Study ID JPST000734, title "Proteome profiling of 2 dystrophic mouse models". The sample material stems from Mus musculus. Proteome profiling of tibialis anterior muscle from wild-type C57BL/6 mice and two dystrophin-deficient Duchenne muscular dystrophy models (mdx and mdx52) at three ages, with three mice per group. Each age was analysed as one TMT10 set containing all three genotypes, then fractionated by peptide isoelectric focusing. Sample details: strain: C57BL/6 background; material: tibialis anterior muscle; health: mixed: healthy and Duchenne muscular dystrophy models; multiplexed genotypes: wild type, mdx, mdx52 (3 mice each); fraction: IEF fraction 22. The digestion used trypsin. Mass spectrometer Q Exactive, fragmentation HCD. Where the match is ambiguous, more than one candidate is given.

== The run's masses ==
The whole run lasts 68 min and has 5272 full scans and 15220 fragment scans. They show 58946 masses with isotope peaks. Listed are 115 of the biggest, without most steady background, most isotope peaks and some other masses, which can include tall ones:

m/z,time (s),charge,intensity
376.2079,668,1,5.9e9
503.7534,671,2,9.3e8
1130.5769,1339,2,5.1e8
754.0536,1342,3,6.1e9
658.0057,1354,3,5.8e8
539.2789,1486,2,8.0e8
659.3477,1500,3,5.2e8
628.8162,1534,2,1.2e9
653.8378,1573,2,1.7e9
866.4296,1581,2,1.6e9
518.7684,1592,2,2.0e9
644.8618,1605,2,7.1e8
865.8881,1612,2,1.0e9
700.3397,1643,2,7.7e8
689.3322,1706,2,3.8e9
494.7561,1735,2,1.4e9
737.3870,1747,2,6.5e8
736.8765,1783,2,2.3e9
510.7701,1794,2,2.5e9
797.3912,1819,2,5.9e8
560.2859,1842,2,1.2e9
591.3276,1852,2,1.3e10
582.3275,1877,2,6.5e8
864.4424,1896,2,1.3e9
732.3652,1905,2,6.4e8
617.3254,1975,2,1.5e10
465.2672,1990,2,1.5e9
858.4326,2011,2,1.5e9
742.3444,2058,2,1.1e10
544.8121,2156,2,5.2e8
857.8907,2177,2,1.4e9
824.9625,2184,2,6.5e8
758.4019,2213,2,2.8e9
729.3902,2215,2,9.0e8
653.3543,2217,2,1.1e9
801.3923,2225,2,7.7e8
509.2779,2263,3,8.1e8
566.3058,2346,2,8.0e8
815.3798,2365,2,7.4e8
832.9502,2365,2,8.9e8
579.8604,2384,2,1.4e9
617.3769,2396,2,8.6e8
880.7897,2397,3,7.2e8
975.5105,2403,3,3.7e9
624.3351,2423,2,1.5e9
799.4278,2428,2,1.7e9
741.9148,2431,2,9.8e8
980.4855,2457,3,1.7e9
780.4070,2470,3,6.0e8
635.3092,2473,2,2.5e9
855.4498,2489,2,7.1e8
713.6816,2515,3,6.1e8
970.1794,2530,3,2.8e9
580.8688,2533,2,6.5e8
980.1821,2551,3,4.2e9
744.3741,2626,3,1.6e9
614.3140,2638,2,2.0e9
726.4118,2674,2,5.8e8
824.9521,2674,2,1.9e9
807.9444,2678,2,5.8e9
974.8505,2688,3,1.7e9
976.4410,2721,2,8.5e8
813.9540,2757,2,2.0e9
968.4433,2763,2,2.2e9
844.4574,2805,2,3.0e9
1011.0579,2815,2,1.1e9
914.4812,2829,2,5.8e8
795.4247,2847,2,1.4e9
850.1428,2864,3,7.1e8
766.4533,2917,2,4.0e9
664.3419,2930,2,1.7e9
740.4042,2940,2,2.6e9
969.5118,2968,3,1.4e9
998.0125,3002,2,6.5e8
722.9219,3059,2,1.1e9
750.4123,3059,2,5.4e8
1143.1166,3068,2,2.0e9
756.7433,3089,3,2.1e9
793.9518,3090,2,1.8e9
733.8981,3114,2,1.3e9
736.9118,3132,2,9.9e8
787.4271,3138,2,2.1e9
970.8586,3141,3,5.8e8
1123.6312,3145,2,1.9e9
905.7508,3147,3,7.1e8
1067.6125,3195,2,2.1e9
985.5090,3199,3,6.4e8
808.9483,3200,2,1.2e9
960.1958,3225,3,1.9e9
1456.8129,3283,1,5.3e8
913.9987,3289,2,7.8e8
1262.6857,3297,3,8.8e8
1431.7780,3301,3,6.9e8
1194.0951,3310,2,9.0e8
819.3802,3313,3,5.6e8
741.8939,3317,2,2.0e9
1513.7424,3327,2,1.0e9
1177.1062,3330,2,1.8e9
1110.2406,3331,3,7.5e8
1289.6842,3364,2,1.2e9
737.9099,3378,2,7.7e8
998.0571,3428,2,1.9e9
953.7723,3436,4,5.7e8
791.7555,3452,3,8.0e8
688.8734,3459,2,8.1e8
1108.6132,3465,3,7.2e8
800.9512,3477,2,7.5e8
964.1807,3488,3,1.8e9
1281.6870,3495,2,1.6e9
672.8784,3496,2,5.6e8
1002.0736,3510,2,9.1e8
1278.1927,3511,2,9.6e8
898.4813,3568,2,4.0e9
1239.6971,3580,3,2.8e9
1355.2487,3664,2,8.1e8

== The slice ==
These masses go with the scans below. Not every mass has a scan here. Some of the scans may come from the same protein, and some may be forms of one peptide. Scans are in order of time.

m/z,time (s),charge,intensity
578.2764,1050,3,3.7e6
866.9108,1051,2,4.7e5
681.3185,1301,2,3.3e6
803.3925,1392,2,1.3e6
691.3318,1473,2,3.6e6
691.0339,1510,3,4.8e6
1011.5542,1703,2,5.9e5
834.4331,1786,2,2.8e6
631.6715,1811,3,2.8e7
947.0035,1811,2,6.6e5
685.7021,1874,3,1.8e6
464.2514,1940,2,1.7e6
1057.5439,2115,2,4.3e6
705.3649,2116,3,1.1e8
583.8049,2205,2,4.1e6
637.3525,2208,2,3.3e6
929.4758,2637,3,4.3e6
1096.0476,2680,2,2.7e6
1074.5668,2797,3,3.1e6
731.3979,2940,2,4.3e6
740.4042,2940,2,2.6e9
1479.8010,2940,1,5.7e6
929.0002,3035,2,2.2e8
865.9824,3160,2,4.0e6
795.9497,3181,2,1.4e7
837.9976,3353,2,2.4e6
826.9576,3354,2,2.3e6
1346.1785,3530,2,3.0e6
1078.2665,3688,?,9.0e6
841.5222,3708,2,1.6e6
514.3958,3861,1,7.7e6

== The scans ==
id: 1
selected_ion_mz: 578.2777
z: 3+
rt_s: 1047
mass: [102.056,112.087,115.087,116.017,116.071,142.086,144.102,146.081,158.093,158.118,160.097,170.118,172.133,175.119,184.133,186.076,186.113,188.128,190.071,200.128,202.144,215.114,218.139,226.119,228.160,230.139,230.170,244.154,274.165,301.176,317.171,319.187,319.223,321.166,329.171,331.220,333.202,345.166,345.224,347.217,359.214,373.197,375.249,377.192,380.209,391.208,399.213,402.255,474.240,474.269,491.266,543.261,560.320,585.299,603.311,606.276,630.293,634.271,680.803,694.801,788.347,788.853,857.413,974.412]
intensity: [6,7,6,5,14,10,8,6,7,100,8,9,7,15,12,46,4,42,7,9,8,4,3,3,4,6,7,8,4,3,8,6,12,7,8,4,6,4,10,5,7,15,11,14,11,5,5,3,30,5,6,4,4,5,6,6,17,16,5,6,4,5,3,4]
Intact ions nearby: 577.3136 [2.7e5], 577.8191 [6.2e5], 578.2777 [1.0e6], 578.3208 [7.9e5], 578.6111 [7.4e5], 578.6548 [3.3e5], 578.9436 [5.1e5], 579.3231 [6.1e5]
Fragment matches:
175.12: y_1 +R
345.22: y_3 +LG
474.27: y_4 +E
603.31: y_5 +E
380.21: y_6++ +R
630.29: y_10++
359.21: b_1 +(tmt)-E
474.24: b_2 +D
634.27: b_3 +C(cam)
974.41: b_6 +PQD
694.80: b_9++ +REE
158.09: y_1-NH3
215.11: y_2-NH3
585.30: y_5-H2O
857.41: y_7-NH3
331.22: a_1
606.28: a_3
102.06: immonium E
112.09: immonium R-NH3
230.17: tag ion
Top hit: (tmt)-EDC(cam)PQDREELGR, almost certain, 99%

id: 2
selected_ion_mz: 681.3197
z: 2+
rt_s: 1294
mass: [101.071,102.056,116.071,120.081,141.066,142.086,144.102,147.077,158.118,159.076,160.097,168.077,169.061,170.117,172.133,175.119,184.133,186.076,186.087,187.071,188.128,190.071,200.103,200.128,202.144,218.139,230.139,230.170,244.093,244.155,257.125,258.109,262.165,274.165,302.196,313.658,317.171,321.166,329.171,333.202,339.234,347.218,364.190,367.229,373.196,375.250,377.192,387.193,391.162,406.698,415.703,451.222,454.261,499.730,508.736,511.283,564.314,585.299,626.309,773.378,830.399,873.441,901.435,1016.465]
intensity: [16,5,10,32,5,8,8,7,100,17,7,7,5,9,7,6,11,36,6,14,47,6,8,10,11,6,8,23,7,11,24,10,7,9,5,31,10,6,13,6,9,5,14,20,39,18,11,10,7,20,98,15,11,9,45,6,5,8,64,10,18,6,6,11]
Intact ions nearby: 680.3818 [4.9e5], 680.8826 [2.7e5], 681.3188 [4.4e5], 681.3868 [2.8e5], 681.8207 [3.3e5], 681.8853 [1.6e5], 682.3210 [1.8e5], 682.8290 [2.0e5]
Fragment matches:
147.08: y_2 +GA
367.23: b_1 +(tmt)-H
454.26: b_2 +S
511.28: b_3 +G
626.31: b_4 +D
773.38: b_5 +F
830.40: b_6 +G
415.70: b_6++
901.44: b_7 +A
451.22: b_7++
1016.47: b_8 +D
508.74: b_8++
257.13: y_3-H2O
258.11: y_3-NH3
406.70: b_6-H2O++
499.73: b_8-H2O++
339.23: a_1
873.44: a_7
244.09: int GAD
391.16: int DFGA
101.07: immonium Q
120.08: immonium F
230.17: tag ion
Top hit: (tmt)-HSGDFGADAQGA, almost certain, 99%

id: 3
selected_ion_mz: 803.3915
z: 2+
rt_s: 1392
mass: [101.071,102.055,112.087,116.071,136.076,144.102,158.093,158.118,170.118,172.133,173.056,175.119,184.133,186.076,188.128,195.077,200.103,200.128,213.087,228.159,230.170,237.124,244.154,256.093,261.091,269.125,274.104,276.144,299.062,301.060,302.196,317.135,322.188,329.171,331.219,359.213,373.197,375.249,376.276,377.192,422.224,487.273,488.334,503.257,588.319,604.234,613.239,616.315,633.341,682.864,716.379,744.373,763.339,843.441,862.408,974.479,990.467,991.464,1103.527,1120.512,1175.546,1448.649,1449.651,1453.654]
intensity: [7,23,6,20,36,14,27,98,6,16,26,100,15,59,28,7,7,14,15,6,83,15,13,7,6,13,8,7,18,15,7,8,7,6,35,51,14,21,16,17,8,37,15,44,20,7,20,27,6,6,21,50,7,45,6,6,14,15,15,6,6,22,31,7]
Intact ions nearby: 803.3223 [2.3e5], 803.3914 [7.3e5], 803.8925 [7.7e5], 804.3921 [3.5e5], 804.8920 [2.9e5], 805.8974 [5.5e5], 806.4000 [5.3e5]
Fragment matches:
175.12: y_1 +R
503.26: y_4 +AQE
763.34: y_6 +ME
862.41: y_7 +V
990.47: y_8 +Q
359.21: b_1 +(tmt)-E
487.27: b_2 +Q
616.32: b_3 +E
744.37: b_4 +Q
843.44: b_5 +V
974.48: b_6 +M
1103.53: b_7 +E
158.09: y_1-NH3
331.22: a_1
588.32: a_3
716.38: a_4
101.07: immonium Q
102.06: immonium E
112.09: immonium R-NH3
230.17: tag ion
991.46: y_8 M+1
Top hit: (tmt)-EQEQVMEAQER, almost certain, 99%

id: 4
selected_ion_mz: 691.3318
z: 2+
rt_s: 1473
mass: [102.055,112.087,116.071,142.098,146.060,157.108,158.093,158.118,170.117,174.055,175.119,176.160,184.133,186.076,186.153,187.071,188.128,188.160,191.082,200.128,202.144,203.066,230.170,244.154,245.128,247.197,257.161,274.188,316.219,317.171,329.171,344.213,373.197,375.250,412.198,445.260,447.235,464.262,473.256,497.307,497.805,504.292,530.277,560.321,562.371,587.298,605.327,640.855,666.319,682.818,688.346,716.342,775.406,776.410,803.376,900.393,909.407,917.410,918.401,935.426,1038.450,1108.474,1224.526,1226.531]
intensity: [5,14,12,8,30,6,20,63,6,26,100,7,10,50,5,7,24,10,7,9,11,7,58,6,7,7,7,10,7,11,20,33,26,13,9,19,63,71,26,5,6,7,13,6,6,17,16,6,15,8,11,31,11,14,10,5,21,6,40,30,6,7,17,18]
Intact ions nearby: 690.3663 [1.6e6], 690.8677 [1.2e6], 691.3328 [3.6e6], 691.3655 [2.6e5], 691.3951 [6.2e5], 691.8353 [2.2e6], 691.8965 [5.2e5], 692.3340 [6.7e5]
Fragment matches: nothing assigned
Top hit: none found

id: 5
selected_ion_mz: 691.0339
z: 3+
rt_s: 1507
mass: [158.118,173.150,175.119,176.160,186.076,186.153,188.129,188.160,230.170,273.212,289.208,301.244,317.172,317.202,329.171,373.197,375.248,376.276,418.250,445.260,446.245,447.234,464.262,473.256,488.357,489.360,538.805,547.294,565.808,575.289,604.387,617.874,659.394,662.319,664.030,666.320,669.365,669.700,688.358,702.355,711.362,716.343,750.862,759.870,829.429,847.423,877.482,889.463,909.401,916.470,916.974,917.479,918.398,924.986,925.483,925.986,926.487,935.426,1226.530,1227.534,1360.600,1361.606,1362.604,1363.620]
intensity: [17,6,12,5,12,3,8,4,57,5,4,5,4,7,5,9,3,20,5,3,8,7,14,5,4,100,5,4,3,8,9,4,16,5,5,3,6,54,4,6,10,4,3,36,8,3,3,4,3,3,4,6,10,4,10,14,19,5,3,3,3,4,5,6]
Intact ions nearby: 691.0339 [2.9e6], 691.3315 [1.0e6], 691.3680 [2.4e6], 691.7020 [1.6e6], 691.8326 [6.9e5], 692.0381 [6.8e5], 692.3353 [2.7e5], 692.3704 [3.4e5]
Fragment matches:
376.28: y_1 +K(tmt)
489.36: y_2 +L
604.39: y_3 +D
877.48: y_6 +GSE
617.87: y_7++ +K(tmt)
317.20: b_1 +(tmt)-S
446.25: b_2 +E
575.29: b_3 +E
289.21: a_1
418.25: a_2
547.29: a_3
669.70: prec-CH4SO+++
230.17: tag ion
Top hit: (tmt)-SEEDM(ox)K(tmt)GSEDLK(tmt), almost certain, 99%

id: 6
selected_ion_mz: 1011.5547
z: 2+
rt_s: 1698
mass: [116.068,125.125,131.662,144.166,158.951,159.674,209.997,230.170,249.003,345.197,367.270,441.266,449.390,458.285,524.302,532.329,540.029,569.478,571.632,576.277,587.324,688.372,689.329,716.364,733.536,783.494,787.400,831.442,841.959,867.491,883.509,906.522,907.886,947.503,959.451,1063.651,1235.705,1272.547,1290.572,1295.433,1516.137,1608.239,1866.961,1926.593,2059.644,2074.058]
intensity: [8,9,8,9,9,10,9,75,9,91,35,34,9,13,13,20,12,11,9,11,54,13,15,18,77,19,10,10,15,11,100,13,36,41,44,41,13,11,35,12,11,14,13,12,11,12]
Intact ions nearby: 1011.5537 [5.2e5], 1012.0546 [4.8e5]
Fragment matches:
733.54: y_2 +K(tmt)K(tmt)
1063.65: y_6
532.33: y_6++
1235.71: y_8 +GD
345.20: b_1 +(tmt)-D
458.29: b_2 +L
587.32: b_3 +E
716.36: b_4 +E
787.40: b_5 +A
959.45: b_7 +GD
688.37: a_4
230.17: tag ion
Top hit: (tmt)-DLEEAGDSGADK(tmt)K(tmt), almost certain, 99%

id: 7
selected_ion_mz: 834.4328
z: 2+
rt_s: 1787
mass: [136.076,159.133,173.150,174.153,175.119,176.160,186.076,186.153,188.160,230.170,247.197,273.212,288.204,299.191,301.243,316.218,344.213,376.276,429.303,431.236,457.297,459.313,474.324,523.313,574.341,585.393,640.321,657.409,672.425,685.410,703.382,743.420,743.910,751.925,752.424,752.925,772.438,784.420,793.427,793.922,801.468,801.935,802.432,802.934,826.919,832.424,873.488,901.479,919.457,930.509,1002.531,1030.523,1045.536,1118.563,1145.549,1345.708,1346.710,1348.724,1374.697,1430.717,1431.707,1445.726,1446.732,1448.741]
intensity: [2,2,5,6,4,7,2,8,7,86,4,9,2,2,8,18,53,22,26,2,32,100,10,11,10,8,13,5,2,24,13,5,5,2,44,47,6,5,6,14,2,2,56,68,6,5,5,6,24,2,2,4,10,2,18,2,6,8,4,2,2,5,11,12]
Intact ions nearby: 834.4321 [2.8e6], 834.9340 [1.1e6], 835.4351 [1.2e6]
Fragment matches:
376.28: y_1 +K(tmt)
523.31: y_2 +M(ox)
344.21: b_1 +(tmt)-N
457.30: b_2 +L
685.41: b_3 +K(succ)
772.44: b_4 +S
901.48: b_5 +E
1030.52: b_6 +E
1145.55: b_7 +D
459.31: y_2-CH4SO
574.34: y_3-CH4SO
703.38: y_4-CH4SO
832.42: y_5-CH4SO
919.46: y_6-CH4SO
316.22: a_1
429.30: a_2
657.41: a_3
873.49: a_5
1002.53: a_6
802.43: prec-CH4SO++
230.17: tag ion
802.93: prec-CH4SO++ M+1
Top hit: (tmt)-NLK(succ)SEEDM(ox)K(tmt), highly likely, 90%

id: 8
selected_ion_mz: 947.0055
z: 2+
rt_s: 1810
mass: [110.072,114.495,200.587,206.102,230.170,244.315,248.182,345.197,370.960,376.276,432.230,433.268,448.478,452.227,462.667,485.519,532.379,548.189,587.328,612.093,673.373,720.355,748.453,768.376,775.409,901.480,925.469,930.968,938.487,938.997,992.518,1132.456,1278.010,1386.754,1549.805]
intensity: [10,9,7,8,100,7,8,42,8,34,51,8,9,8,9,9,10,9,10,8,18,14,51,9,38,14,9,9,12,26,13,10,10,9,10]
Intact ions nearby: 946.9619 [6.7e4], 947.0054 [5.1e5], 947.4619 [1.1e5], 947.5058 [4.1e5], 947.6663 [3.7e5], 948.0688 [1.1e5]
Fragment matches:
376.28: y_1 +K(tmt)
532.38: y_2 +R
748.45: y_4 +SE
992.52: y_6 +ED
345.20: b_1 +(tmt)-D
432.23: b_2 +S
673.37: b_4 +IQ
901.48: b_6 +LD
938.49: prec-NH3++
230.17: tag ion
Top hit: (tmt)-DSIQLDEDSERK(tmt), almost certain, 99%

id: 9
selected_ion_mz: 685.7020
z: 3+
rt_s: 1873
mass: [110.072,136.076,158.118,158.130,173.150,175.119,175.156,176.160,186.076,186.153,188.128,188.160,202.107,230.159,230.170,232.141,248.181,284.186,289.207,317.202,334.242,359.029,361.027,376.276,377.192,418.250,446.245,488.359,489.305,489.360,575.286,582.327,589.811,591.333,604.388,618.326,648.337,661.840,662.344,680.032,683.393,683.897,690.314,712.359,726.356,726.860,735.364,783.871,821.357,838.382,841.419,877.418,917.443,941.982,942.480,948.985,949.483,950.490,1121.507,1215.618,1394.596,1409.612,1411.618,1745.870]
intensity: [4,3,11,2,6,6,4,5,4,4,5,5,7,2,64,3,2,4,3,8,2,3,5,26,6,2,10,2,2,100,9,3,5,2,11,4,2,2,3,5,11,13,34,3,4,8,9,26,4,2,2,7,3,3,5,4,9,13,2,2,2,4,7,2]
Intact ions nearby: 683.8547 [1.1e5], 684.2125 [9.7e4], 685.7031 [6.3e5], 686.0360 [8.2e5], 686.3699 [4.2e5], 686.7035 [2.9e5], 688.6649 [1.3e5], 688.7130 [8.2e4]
Compared with scan 5, this peptide measures about 16.00 Da lighter. Recurring here: that scan's b_1, b_2, b_3, y_1, y_2 and y_3.
Fragment matches:
376.28: y_1 +K(tmt)
489.36: y_2 +L
604.39: y_3 +D
683.39: y_8++
317.20: b_1 +(tmt)-S
446.25: b_2 +E
575.29: b_3 +E
690.31: b_4 +D
821.36: b_5 +M
589.81: b_6++ +K(tmt)
618.33: b_7++ +G
661.84: b_8++ +S
726.36: b_9++ +E
783.87: b_10++ +D
289.21: a_1
418.25: a_2
680.03: prec-NH3+++
489.31: int MK(tmt)
230.17: tag ion
683.90: y_8++ M+1
Top hit: (tmt)-SEEDMK(tmt)GSEDLK(tmt), almost certain, 99%

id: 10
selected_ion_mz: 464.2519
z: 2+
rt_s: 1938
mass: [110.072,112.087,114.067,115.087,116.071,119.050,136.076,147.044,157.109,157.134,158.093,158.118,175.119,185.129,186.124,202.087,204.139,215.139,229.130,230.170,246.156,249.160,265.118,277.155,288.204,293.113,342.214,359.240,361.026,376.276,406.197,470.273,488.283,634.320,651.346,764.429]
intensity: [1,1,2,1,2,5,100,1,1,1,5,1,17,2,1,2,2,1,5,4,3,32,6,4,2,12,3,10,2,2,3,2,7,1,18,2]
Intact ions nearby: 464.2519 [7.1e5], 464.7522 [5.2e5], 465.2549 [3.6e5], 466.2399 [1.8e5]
Fragment matches: nothing assigned
Top hit: none found

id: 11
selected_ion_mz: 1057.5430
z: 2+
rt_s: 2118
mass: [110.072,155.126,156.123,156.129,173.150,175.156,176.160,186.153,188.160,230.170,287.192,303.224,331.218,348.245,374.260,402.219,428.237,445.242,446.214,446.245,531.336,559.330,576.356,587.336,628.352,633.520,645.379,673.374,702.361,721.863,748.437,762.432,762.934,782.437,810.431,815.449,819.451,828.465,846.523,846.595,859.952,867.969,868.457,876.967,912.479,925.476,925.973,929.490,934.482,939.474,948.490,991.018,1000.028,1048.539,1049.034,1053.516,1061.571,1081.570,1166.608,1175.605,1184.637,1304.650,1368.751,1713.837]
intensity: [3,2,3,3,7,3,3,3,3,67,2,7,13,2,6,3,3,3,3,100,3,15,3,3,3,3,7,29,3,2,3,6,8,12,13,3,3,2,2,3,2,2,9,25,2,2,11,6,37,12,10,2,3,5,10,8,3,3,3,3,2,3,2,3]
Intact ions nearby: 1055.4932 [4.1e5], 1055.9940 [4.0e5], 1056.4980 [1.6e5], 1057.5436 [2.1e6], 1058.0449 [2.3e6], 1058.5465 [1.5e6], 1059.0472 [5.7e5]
Fragment matches:
948.49: y_7
1061.57: y_8 +L
1175.61: y_9 +N
1304.65: y_10 +E
331.22: b_1 +(tmt)-T
446.25: b_2 +D
559.33: b_3 +L
673.37: b_4 +N
810.43: b_5 +H
939.47: b_6 +E
1053.52: b_7 +N
1166.61: b_8 +L
762.43: b_9++ +K(tmt)
819.45: b_11++ +GG
876.97: b_12++ +D
934.48: b_13++ +D
991.02: b_14++ +L
428.24: b_2-H2O
782.44: b_10-NH3++
867.97: b_12-H2O++
868.46: b_12-NH3++
925.48: b_13-H2O++
925.97: b_13-NH3++
303.22: a_1
531.34: a_3
645.38: a_4
1048.54: prec-H2O++
1049.03: prec-NH3++
587.34: int K(tmt)GGD
110.07: immonium H
230.17: tag ion
762.93: b_9++ M+1
Top hit: (tmt)-TDLNHENLK(tmt)GGDDLD, almost certain, 99%

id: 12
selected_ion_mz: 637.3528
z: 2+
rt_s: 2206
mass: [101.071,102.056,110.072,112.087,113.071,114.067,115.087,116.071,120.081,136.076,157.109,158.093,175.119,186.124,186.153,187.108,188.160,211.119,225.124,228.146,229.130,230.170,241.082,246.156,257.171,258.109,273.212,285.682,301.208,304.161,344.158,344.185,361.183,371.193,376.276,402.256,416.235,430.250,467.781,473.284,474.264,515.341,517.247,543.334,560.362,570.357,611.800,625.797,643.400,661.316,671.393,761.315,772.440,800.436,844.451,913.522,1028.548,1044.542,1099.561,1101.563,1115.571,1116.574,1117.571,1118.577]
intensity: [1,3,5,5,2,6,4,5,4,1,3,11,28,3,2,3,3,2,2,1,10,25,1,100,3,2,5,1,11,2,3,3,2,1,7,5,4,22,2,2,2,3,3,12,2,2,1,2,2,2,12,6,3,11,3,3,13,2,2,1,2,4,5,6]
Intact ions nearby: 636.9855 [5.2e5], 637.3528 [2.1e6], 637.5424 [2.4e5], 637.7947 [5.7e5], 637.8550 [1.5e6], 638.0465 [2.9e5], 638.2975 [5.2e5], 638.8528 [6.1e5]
Fragment matches:
175.12: y_1 +R
246.16: y_2 +A
361.18: y_3 +N(deam)
474.26: y_4 +L
844.45: y_7 +LQE
301.21: b_1 +(tmt)-A
430.25: b_2 +E
543.33: b_3 +L
671.39: b_4 +Q
800.44: b_5 +E
913.52: b_6 +L
1028.55: b_7 +N(deam)
157.11: y_1-H2O
158.09: y_1-NH3
228.15: y_2-H2O
229.13: y_2-NH3
344.16: y_3-NH3
273.21: a_1
402.26: a_2
515.34: a_3
643.40: a_4
772.44: a_5
258.11: int QE
371.19: int ELQ
101.07: immonium Q
102.06: immonium E
112.09: immonium R-NH3
230.17: tag ion
Top hit: (tmt)-AELQELN(deam)AR, almost certain, 99%

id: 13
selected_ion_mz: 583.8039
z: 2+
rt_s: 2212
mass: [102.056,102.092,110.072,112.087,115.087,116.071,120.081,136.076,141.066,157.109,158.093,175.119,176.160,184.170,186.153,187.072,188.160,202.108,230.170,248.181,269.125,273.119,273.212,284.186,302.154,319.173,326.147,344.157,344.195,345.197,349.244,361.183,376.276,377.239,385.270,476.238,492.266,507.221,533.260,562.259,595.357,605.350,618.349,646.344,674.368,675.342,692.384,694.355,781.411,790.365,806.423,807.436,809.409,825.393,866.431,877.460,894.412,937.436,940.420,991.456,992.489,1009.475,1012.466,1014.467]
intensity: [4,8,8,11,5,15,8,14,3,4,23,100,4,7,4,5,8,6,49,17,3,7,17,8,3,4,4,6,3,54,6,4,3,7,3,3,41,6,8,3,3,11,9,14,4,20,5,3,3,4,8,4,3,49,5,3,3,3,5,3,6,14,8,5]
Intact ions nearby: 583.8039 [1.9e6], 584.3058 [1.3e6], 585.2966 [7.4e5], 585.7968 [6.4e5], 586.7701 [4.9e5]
Fragment matches:
175.12: y_1 +R
361.18: y_3 +AD
562.26: y_5 +SN
675.34: y_6 +I
790.37: y_7 +D
377.24: b_1 +(tmt)-F
492.27: b_2 +D
605.35: b_3 +I
692.38: b_4 +S
806.42: b_5 +N
877.46: b_6 +A
992.49: b_7 +D
157.11: y_1-H2O
158.09: y_1-NH3
273.12: y_2-NH3
344.16: y_3-NH3
674.37: b_4-H2O
349.24: a_1
112.09: immonium R-NH3
120.08: immonium F
230.17: tag ion
Top hit: (tmt)-FDISNADR, almost certain, 99%

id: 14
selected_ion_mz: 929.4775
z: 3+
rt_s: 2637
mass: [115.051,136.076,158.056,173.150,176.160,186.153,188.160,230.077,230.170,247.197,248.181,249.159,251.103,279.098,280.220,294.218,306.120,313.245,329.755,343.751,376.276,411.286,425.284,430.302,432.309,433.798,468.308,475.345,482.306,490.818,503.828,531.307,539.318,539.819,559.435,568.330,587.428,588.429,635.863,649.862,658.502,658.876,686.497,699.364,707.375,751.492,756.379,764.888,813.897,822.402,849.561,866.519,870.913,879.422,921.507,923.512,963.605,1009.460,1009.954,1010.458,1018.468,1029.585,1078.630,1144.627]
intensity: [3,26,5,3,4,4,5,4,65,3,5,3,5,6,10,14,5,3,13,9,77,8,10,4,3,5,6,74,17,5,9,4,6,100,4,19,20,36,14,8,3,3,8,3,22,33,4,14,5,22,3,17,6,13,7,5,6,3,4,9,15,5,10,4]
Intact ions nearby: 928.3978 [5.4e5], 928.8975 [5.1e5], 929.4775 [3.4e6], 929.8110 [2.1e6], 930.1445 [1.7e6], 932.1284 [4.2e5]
Fragment matches:
376.28: y_1 +K(tmt)
475.35: y_2 +V
588.43: y_3 +I
751.49: y_4 +Y
866.52: y_5 +D
1029.59: y_6 +Y
587.43: b_1 +(tmt)-K(tmt)
294.22: b_1++
686.50: b_2 +V
343.75: b_2++
849.56: b_3 +Y
425.28: b_3++
963.61: b_4 +N
482.31: b_4++
1078.63: b_5 +D
539.82: b_5++
568.33: b_6++ +G
649.86: b_7++ +Y
707.38: b_8++ +D
764.89: b_9++ +D
822.40: b_10++ +D
879.42: b_11++ +N
1018.47: b_13++ +YD
531.31: b_5-NH3++
756.38: b_9-NH3++
870.91: b_11-NH3++
1009.46: b_13-H2O++
1009.95: b_13-NH3++
559.44: a_1
658.50: a_2
230.08: int ND
251.10: int YD-CO
279.10: int YD
136.08: immonium Y
230.17: tag ion
1010.46: b_13-NH3++ M+1
Top hit: (tmt)-K(tmt)VYNDGYDDDNYDYIVK(tmt), almost certain, 99%

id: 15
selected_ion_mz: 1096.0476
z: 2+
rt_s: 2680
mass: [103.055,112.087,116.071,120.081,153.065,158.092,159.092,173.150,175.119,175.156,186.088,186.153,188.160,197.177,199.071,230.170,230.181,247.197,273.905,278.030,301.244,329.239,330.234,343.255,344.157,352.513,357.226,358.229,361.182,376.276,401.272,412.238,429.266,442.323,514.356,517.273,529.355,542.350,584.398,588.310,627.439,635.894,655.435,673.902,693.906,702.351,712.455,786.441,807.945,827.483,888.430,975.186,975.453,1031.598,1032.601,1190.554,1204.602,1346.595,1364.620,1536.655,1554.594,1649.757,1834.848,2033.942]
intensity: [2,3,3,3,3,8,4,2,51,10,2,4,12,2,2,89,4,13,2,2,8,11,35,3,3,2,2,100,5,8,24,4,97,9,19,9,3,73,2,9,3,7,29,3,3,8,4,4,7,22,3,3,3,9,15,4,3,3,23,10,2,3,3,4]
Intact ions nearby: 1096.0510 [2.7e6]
Fragment matches:
175.12: y_1 +R
361.18: y_3 +AD
517.27: y_5 +GV
588.31: y_6 +A
702.35: y_7 +N
888.43: y_8 +W
1190.55: y_11 +SQS
1364.62: y_13 +SS
1536.66: y_15 +GD
1649.76: y_16 +L
358.23: b_1 +(tmt)-Q
429.27: b_2 +A
542.35: b_3 +L
655.44: b_4 +L
712.46: b_5 +G
827.48: b_6 +D
158.09: y_1-NH3
344.16: y_3-NH3
412.24: b_2-NH3
330.23: a_1
401.27: a_2
514.36: a_3
627.44: a_4
186.09: int NA
112.09: immonium R-NH3
159.09: immonium W
230.17: tag ion
Top hit: (tmt)-QALLGDSSSQSWNAGVADR, almost certain, 99%

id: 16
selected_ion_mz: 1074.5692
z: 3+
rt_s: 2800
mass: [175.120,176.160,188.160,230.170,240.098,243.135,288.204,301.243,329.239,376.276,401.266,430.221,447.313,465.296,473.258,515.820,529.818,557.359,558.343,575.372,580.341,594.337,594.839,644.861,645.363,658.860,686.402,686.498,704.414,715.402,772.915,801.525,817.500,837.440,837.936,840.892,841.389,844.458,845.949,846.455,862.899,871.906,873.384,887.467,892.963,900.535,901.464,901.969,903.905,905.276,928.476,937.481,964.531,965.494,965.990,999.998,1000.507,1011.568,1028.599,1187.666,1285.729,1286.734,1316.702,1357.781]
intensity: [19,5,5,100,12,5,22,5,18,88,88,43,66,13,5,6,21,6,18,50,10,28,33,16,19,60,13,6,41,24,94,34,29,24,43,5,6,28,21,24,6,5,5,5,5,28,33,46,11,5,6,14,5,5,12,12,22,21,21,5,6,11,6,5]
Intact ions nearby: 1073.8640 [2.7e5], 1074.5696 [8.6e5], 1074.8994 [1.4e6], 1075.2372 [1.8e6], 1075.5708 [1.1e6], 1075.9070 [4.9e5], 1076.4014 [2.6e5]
Fragment matches:
376.28: y_1 +K(tmt)
447.31: y_2 +A
575.37: y_3 +Q
704.41: y_4 +E
817.50: y_5 +L
964.53: y_6 +M(ox)
329.24: b_1 +(tmt)-V
686.50: b_2 +K(tmt)
801.53: b_3 +D
401.27: b_3++
465.30: b_4++ +Q
529.82: b_5++ +E
1187.67: b_6 +E
594.34: b_6++
1316.70: b_7 +E
658.86: b_7++
715.40: b_8++ +L
772.92: b_9++ +D
837.44: b_10++ +E
901.46: b_11++ +Q
965.49: b_13++ +AG
557.36: y_3-H2O
558.34: y_3-NH3
686.40: y_4-H2O
900.54: y_6-CH4SO
1028.60: y_7-CH4SO
1285.73: y_10-CH4SO
928.48: b_12-NH3++
1000.00: b_14-H2O++
301.24: a_1
243.14: int EL
230.17: tag ion
594.84: b_6++ M+1
837.94: b_10++ M+1
901.97: b_11++ M+1
965.99: b_13++ M+1
1000.51: b_14-H2O++ M+1
Top hit: (tmt)-VK(tmt)DQEEELDEQAGSIQM(ox)LEQAK(tmt), almost certain, 99%

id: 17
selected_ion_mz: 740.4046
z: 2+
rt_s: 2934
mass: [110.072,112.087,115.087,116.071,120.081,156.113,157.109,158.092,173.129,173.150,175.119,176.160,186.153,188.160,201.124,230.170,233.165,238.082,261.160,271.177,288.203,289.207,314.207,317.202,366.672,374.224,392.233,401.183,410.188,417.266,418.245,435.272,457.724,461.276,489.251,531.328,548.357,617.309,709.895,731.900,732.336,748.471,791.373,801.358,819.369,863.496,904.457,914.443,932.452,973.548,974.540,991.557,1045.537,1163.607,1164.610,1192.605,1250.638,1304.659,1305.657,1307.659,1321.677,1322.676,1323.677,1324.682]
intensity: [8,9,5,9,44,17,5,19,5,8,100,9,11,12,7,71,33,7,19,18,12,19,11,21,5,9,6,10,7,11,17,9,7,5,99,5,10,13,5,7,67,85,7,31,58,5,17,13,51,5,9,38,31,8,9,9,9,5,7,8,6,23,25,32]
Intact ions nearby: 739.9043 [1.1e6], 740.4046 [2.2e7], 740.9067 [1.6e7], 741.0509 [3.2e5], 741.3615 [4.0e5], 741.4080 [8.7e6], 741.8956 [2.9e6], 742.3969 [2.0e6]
Fragment matches:
175.12: y_1 +R
288.20: y_2 +I
435.27: y_3 +F
548.36: y_4 +L
748.47: y_6 +SI
863.50: y_7 +D
991.56: y_8 +Q
1163.61: y_10 +GD
317.20: b_1 +(tmt)-S
374.22: b_2 +G
489.25: b_3 +D
617.31: b_4 +Q
732.34: b_5 +D
819.37: b_6 +S
932.45: b_7 +I
1045.54: b_8 +L
1192.61: b_9 +F
157.11: y_1-H2O
158.09: y_1-NH3
271.18: y_2-NH3
418.25: y_3-NH3
531.33: y_4-NH3
973.55: y_8-H2O
974.54: y_8-NH3
801.36: b_6-H2O
914.44: b_7-H2O
289.21: a_1
791.37: a_6
904.46: a_7
1164.61: a_9
173.13: int SI-CO
201.12: int SI
233.17: int LF-CO
261.16: int LF
314.21: int SIL
461.28: int SILF
112.09: immonium R-NH3
120.08: immonium F
230.17: tag ion
Top hit: (tmt)-SGDQDSILFIR, almost certain, 99%

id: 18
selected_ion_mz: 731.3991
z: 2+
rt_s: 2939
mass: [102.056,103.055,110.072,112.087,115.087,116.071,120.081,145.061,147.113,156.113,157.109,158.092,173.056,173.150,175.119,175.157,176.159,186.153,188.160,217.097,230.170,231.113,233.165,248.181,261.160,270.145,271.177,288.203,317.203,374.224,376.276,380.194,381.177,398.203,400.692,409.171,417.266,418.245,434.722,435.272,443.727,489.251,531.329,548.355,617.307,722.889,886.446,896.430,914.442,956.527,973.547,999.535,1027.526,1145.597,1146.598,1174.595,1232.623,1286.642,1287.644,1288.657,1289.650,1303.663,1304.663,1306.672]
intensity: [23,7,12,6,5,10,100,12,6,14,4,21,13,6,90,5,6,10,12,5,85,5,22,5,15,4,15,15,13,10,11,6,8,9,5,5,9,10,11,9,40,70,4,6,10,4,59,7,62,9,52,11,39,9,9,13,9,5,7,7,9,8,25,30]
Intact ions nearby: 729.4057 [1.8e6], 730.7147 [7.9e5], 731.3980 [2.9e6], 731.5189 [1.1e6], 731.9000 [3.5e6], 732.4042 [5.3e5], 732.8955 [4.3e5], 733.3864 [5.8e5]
Against scan 17, the neutral mass is about 18.01 Da lighter. Recurring here: scan 17's b_1, b_2, b_3, b_4, y_1, y_2, y_3 and y_4. Moved by the same mass: that scan's b_7 to 914.44, b_8 to 1027.53, b_9 to 1174.60, y_8 to 973.55, y_10 to 1145.60.
Fragment matches:
175.12: y_1 +R
288.20: y_2 +I
435.27: y_3 +F
548.36: y_4 +L
973.55: y_8
1145.60: y_10 +GD
317.20: b_1 +(tmt)-S
374.22: b_2 +G
489.25: b_3 +D
617.31: b_4 +Q
914.44: b_7 +D(-h2o)SI
1027.53: b_8 +L
1174.60: b_9 +F
157.11: y_1-H2O
158.09: y_1-NH3
271.18: y_2-NH3
418.25: y_3-NH3
531.33: y_4-NH3
956.53: y_8-NH3
896.43: b_7-H2O
886.45: a_7
999.54: a_8
1146.60: a_9
722.89: prec-NH3++
145.06: int GD-CO
173.06: int GD
233.17: int LF-CO
261.16: int LF
112.09: immonium R-NH3
120.08: immonium F
230.17: tag ion
Top hit: (tmt)-SGDQD(-h2o)SILFIR, more likely than not, 75% or (tmt)-SGDQDS(-h2o)ILFIR, less likely, 10%

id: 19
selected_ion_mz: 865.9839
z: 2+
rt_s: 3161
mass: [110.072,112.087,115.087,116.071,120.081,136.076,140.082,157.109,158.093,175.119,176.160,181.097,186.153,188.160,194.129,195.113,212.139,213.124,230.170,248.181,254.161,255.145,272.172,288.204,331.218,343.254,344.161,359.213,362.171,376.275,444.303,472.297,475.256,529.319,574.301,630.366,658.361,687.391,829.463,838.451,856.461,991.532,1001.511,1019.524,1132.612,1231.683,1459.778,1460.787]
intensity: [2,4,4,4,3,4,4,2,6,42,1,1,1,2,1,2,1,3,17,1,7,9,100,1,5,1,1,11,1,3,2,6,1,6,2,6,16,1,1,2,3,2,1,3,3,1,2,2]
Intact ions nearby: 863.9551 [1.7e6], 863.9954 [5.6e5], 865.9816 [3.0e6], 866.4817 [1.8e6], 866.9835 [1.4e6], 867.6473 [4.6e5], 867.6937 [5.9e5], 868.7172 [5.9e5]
Fragment matches:
175.12: y_1 +R
272.17: y_2 +P
359.21: b_1 +(tmt)-E
472.30: b_2 +L
529.32: b_3 +G
658.36: b_4 +E
856.46: b_6 +PT
1019.52: b_7 +Y
1132.61: b_8 +L
1231.68: b_9 +V
1459.78: b_11 +ID
157.11: y_1-H2O
158.09: y_1-NH3
254.16: y_2-H2O
255.15: y_2-NH3
838.45: b_6-H2O
1001.51: b_7-H2O
331.22: a_1
444.30: a_2
630.37: a_4
991.53: a_7
344.16: int PTY-H2O
362.17: int PTY
475.26: int PTYL
112.09: immonium R-NH3
136.08: immonium Y
230.17: tag ion
1460.79: b_11 M+1
Top hit: (tmt)-ELGEPTYLVIDPR, almost certain, 99%

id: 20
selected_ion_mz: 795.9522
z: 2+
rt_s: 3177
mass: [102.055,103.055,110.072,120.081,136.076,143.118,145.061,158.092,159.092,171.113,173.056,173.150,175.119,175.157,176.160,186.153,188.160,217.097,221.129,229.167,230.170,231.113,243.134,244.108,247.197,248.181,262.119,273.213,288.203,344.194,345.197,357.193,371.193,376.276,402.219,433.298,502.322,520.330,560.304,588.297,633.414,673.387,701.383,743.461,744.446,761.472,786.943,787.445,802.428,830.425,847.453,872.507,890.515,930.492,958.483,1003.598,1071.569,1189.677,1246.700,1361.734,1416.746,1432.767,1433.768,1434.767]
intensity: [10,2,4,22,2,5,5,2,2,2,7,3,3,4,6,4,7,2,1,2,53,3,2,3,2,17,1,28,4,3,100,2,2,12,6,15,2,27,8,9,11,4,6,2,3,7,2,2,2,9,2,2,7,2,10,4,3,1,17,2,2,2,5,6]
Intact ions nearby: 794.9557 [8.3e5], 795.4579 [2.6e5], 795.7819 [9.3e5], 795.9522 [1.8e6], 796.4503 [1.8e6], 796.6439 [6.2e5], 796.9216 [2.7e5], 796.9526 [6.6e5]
Fragment matches:
376.28: y_1 +K(tmt)
433.30: y_2 +G
520.33: y_3 +S
633.41: y_4 +I
761.47: y_5 +Q
890.52: y_6 +E
1003.60: y_7 +L
1189.68: y_8 +W
1246.70: y_9 +G
345.20: b_1 +(tmt)-N(deam)
402.22: b_2 +G
588.30: b_3 +W
701.38: b_4 +L
830.43: b_5 +E
958.48: b_6 +Q
1071.57: b_7 +I
502.32: y_3-H2O
743.46: y_5-H2O
744.45: y_5-NH3
872.51: y_6-H2O
560.30: a_3
673.39: a_4
802.43: a_5
930.49: a_6
786.94: prec-H2O++
145.06: int SG
243.13: int LE
244.11: int GW
357.19: int GWL
371.19: int LEQ
102.06: immonium E
159.09: immonium W
230.17: tag ion
787.45: prec-H2O++ M+1
Top hit: (tmt)-N(deam)GWLEQISGK(tmt), almost certain, 99%

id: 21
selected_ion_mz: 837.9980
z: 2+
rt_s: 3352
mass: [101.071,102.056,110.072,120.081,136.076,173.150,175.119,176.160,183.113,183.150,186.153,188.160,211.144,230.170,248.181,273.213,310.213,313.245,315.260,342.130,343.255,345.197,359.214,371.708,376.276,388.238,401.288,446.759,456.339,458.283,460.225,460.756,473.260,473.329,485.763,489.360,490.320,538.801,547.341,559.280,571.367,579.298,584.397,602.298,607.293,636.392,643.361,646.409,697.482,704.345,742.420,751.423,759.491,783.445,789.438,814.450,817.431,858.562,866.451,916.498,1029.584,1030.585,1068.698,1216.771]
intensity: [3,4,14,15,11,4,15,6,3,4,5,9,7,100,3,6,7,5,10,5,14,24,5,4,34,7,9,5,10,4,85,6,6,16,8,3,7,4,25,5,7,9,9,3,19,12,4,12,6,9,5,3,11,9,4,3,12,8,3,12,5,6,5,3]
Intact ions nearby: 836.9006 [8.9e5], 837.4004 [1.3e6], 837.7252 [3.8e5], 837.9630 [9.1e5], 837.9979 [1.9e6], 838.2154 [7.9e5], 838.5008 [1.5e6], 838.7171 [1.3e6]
Fragment matches:
376.28: y_1 +K(tmt)
490.32: y_2 +N
547.34: y_3 +G
646.41: y_4 +V
759.49: y_5 +L
858.56: y_6 +V
1068.70: y_8 +PI
345.20: b_1 +(tmt)-D
460.23: b_2 +D
607.29: b_3 +F
704.35: b_4 +P
817.43: b_5 +I
916.50: b_6 +V
1029.58: b_7 +L
579.30: a_3
789.44: a_5
183.15: int PI-CO
211.14: int PI
310.21: int PIV
120.08: immonium F
230.17: tag ion
1030.59: b_7 M+1
Top hit: (tmt)-DDFPIVLVGNK(tmt), almost certain, 99%

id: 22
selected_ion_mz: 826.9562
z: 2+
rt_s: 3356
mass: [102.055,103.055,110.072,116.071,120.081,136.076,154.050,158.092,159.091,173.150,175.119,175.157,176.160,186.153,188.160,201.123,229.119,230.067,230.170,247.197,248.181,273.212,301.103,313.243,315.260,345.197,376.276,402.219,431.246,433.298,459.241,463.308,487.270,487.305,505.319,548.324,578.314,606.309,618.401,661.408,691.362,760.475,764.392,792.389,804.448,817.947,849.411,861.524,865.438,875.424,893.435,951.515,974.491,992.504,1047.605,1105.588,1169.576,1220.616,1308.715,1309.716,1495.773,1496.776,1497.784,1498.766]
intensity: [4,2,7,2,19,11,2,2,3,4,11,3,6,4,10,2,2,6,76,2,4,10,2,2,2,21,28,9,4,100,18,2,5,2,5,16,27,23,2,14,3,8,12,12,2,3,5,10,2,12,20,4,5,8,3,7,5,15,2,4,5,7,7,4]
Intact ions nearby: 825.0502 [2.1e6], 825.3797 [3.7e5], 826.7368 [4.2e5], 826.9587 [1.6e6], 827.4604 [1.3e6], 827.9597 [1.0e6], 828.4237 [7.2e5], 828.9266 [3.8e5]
Fragment matches:
376.28: y_1 +K(tmt)
433.30: y_2 +G
548.32: y_3 +D
661.41: y_4 +I
760.48: y_5 +V
861.52: y_6 +T
1047.61: y_7 +W
1308.72: y_10 +GGF
345.20: b_1 +(tmt)-D
402.22: b_2 +G
459.24: b_3 +G
606.31: b_4 +F
792.39: b_5 +W
893.44: b_6 +T
992.50: b_7 +V
1105.59: b_8 +I
1220.62: b_9 +D
875.42: b_6-H2O
974.49: b_7-H2O
431.25: a_3
578.31: a_4
764.39: a_5
865.44: a_6
817.95: prec-H2O++
201.12: int TV
229.12: int ID
120.08: immonium F
159.09: immonium W
230.17: tag ion
Top hit: (tmt)-DGGFWTVIDGK(tmt), almost certain, 99%

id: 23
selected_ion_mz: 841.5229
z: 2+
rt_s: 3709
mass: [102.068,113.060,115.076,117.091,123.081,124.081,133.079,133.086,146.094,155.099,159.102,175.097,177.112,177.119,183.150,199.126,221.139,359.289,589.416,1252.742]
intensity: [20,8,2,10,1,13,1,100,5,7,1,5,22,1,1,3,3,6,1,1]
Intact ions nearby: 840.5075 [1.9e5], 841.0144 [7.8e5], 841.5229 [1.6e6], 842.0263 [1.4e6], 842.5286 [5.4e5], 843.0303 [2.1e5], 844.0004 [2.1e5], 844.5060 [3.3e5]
Fragment matches: nothing assigned
Top hit: no confident match

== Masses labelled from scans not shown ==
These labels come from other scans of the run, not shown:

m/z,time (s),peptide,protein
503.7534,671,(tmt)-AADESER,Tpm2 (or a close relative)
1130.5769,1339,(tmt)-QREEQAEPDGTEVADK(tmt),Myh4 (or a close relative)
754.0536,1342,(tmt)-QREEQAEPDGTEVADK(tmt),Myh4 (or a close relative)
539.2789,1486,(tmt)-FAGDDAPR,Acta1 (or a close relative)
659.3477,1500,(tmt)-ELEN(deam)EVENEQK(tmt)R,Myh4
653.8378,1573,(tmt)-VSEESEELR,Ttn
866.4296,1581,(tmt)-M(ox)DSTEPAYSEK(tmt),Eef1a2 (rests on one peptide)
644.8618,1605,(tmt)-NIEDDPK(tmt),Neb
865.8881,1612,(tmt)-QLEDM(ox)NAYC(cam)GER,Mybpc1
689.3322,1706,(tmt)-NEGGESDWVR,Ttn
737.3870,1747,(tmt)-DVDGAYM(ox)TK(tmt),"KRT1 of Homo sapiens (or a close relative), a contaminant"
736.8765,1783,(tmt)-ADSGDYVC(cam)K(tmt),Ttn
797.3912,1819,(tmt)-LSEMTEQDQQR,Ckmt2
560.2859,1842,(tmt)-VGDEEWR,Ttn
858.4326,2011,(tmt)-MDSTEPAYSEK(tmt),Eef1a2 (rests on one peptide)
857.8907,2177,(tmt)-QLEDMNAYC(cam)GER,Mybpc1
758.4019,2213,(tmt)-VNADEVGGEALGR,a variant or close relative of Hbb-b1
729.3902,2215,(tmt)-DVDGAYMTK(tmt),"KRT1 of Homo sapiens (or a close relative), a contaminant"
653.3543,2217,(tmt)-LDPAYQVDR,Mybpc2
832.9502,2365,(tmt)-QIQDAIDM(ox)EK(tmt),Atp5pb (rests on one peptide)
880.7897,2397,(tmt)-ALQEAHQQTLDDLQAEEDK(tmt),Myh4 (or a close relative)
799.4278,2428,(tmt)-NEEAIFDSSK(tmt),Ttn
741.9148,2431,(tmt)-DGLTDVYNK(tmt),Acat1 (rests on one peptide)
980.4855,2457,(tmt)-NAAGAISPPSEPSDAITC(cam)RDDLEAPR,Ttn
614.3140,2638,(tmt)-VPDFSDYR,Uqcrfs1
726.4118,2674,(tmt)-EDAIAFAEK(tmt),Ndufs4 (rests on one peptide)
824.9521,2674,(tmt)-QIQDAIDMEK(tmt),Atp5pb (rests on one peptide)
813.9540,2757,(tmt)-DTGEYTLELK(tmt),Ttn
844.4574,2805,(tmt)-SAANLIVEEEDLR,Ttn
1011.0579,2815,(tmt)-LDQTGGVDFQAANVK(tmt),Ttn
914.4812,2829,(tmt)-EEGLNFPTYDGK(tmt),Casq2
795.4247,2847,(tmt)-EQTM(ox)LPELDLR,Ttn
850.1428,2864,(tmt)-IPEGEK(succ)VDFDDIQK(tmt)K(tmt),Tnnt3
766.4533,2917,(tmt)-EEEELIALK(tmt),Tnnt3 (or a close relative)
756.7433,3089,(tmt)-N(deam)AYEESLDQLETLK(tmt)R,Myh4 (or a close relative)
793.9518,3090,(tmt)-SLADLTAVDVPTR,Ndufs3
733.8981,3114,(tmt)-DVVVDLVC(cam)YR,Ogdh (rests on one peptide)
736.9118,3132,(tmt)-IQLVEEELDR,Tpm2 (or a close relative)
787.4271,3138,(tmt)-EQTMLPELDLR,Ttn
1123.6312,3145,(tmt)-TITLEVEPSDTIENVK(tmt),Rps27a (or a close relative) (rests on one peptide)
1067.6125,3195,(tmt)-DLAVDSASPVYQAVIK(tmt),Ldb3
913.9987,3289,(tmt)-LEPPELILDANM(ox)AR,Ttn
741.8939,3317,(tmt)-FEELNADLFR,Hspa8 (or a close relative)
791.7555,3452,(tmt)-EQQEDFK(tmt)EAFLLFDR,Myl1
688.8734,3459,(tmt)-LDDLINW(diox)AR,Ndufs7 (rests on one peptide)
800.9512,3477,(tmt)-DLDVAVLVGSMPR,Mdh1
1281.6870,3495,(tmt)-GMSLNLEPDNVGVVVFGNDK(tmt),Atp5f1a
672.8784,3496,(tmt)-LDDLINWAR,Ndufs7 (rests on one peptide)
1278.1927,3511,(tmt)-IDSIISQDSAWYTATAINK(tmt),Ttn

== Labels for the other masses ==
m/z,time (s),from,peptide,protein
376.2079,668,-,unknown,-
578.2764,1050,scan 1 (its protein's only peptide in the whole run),(tmt)-EDC(cam)PQDREELGR,Gfer (rests on one peptide)
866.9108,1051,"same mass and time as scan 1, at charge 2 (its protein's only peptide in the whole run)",(tmt)-EDC(cam)PQDREELGR,Gfer (rests on one peptide)
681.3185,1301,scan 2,(tmt)-HSGDFGADAQGA,Mb
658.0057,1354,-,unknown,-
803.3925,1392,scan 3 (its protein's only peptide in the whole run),(tmt)-EQEQVMEAQER,Gbp3 (rests on one peptide)
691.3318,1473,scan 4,unknown,-
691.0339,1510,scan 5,(tmt)-SEEDM(ox)K(tmt)GSEDLK(tmt),Mb
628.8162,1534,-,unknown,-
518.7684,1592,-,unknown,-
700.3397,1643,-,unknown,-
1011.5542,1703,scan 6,(tmt)-DLEEAGDSGADK(tmt)K(tmt),Gbf1
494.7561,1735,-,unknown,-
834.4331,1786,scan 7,(tmt)-NLK(succ)SEEDM(ox)K(tmt),Mb
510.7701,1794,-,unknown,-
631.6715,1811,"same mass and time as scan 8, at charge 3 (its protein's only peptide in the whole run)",(tmt)-DSIQLDEDSERK(tmt),Cand2 (rests on one peptide)
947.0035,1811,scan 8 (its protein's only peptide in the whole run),(tmt)-DSIQLDEDSERK(tmt),Cand2 (rests on one peptide)
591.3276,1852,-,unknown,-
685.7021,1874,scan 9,(tmt)-SEEDMK(tmt)GSEDLK(tmt),Mb
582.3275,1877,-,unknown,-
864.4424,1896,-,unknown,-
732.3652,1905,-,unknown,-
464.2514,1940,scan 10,unknown,-
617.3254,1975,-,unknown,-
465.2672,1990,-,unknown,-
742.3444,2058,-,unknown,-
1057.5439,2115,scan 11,(tmt)-TDLNHENLK(tmt)GGDDLD,Ckm
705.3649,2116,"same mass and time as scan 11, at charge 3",(tmt)-TDLNHENLK(tmt)GGDDLD,Ckm
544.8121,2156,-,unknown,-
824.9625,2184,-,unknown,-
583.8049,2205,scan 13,(tmt)-FDISNADR,Ckm
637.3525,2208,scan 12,(tmt)-AELQELN(deam)AR,Synm
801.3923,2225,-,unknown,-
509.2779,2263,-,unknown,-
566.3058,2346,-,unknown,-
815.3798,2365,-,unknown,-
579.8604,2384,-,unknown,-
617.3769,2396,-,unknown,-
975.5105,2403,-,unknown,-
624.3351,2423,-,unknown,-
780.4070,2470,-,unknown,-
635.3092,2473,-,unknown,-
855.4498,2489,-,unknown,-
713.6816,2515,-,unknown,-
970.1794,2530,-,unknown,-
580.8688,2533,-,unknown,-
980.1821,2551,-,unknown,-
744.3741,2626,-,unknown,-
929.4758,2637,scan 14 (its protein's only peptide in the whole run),(tmt)-K(tmt)VYNDGYDDDNYDYIVK(tmt),Dyrk1a (rests on one peptide)
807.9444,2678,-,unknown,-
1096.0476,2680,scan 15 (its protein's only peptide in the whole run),(tmt)-QALLGDSSSQSWNAGVADR,Stx6 (rests on one peptide)
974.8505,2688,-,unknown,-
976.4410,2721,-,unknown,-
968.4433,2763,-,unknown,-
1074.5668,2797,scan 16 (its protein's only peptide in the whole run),(tmt)-VK(tmt)DQEEELDEQAGSIQM(ox)LEQAK(tmt),Myo18a (rests on one peptide)
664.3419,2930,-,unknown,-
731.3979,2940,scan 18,(tmt)-SGDQD(-h2o)SILFIR (site uncertain),Mybph
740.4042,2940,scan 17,(tmt)-SGDQDSILFIR,Mybph
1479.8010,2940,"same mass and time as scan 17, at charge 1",(tmt)-SGDQDSILFIR,Mybph
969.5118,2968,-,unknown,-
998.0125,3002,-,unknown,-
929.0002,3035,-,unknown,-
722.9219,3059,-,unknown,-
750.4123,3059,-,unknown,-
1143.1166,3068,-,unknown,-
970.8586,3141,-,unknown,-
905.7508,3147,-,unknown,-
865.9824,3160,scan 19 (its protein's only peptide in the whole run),(tmt)-ELGEPTYLVIDPR,Adcy4 (rests on one peptide)
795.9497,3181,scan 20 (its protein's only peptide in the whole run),(tmt)-N(deam)GWLEQISGK(tmt),Hp1bp3 (rests on one peptide)
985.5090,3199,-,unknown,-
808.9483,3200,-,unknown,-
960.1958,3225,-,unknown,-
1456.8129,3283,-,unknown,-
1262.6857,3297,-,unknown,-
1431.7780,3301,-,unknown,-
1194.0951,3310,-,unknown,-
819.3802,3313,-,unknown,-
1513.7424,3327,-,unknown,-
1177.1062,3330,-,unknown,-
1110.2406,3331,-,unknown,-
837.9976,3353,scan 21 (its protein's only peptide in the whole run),(tmt)-DDFPIVLVGNK(tmt),Rras (rests on one peptide)
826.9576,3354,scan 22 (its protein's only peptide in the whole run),(tmt)-DGGFWTVIDGK(tmt),Herc2 (rests on one peptide)
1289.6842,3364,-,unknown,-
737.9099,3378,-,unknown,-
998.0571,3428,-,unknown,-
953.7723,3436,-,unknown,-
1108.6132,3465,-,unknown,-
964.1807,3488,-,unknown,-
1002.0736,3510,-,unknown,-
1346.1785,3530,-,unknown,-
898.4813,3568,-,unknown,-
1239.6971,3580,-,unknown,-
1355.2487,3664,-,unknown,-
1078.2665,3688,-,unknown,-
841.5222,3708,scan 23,unknown,-
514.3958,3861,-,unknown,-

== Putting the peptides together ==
- Scans 2, 5, 7 and 9: 3 peptides of Myoglobin (Mb, P04247). These scans cover residues 49-63 and 120-131 of its 154 residues.
- Scans 11 and 13: 2 peptides of Creatine kinase M-type (Ckm, P07310). These scans cover residues 108-122 and 334-341 of its 381 residues.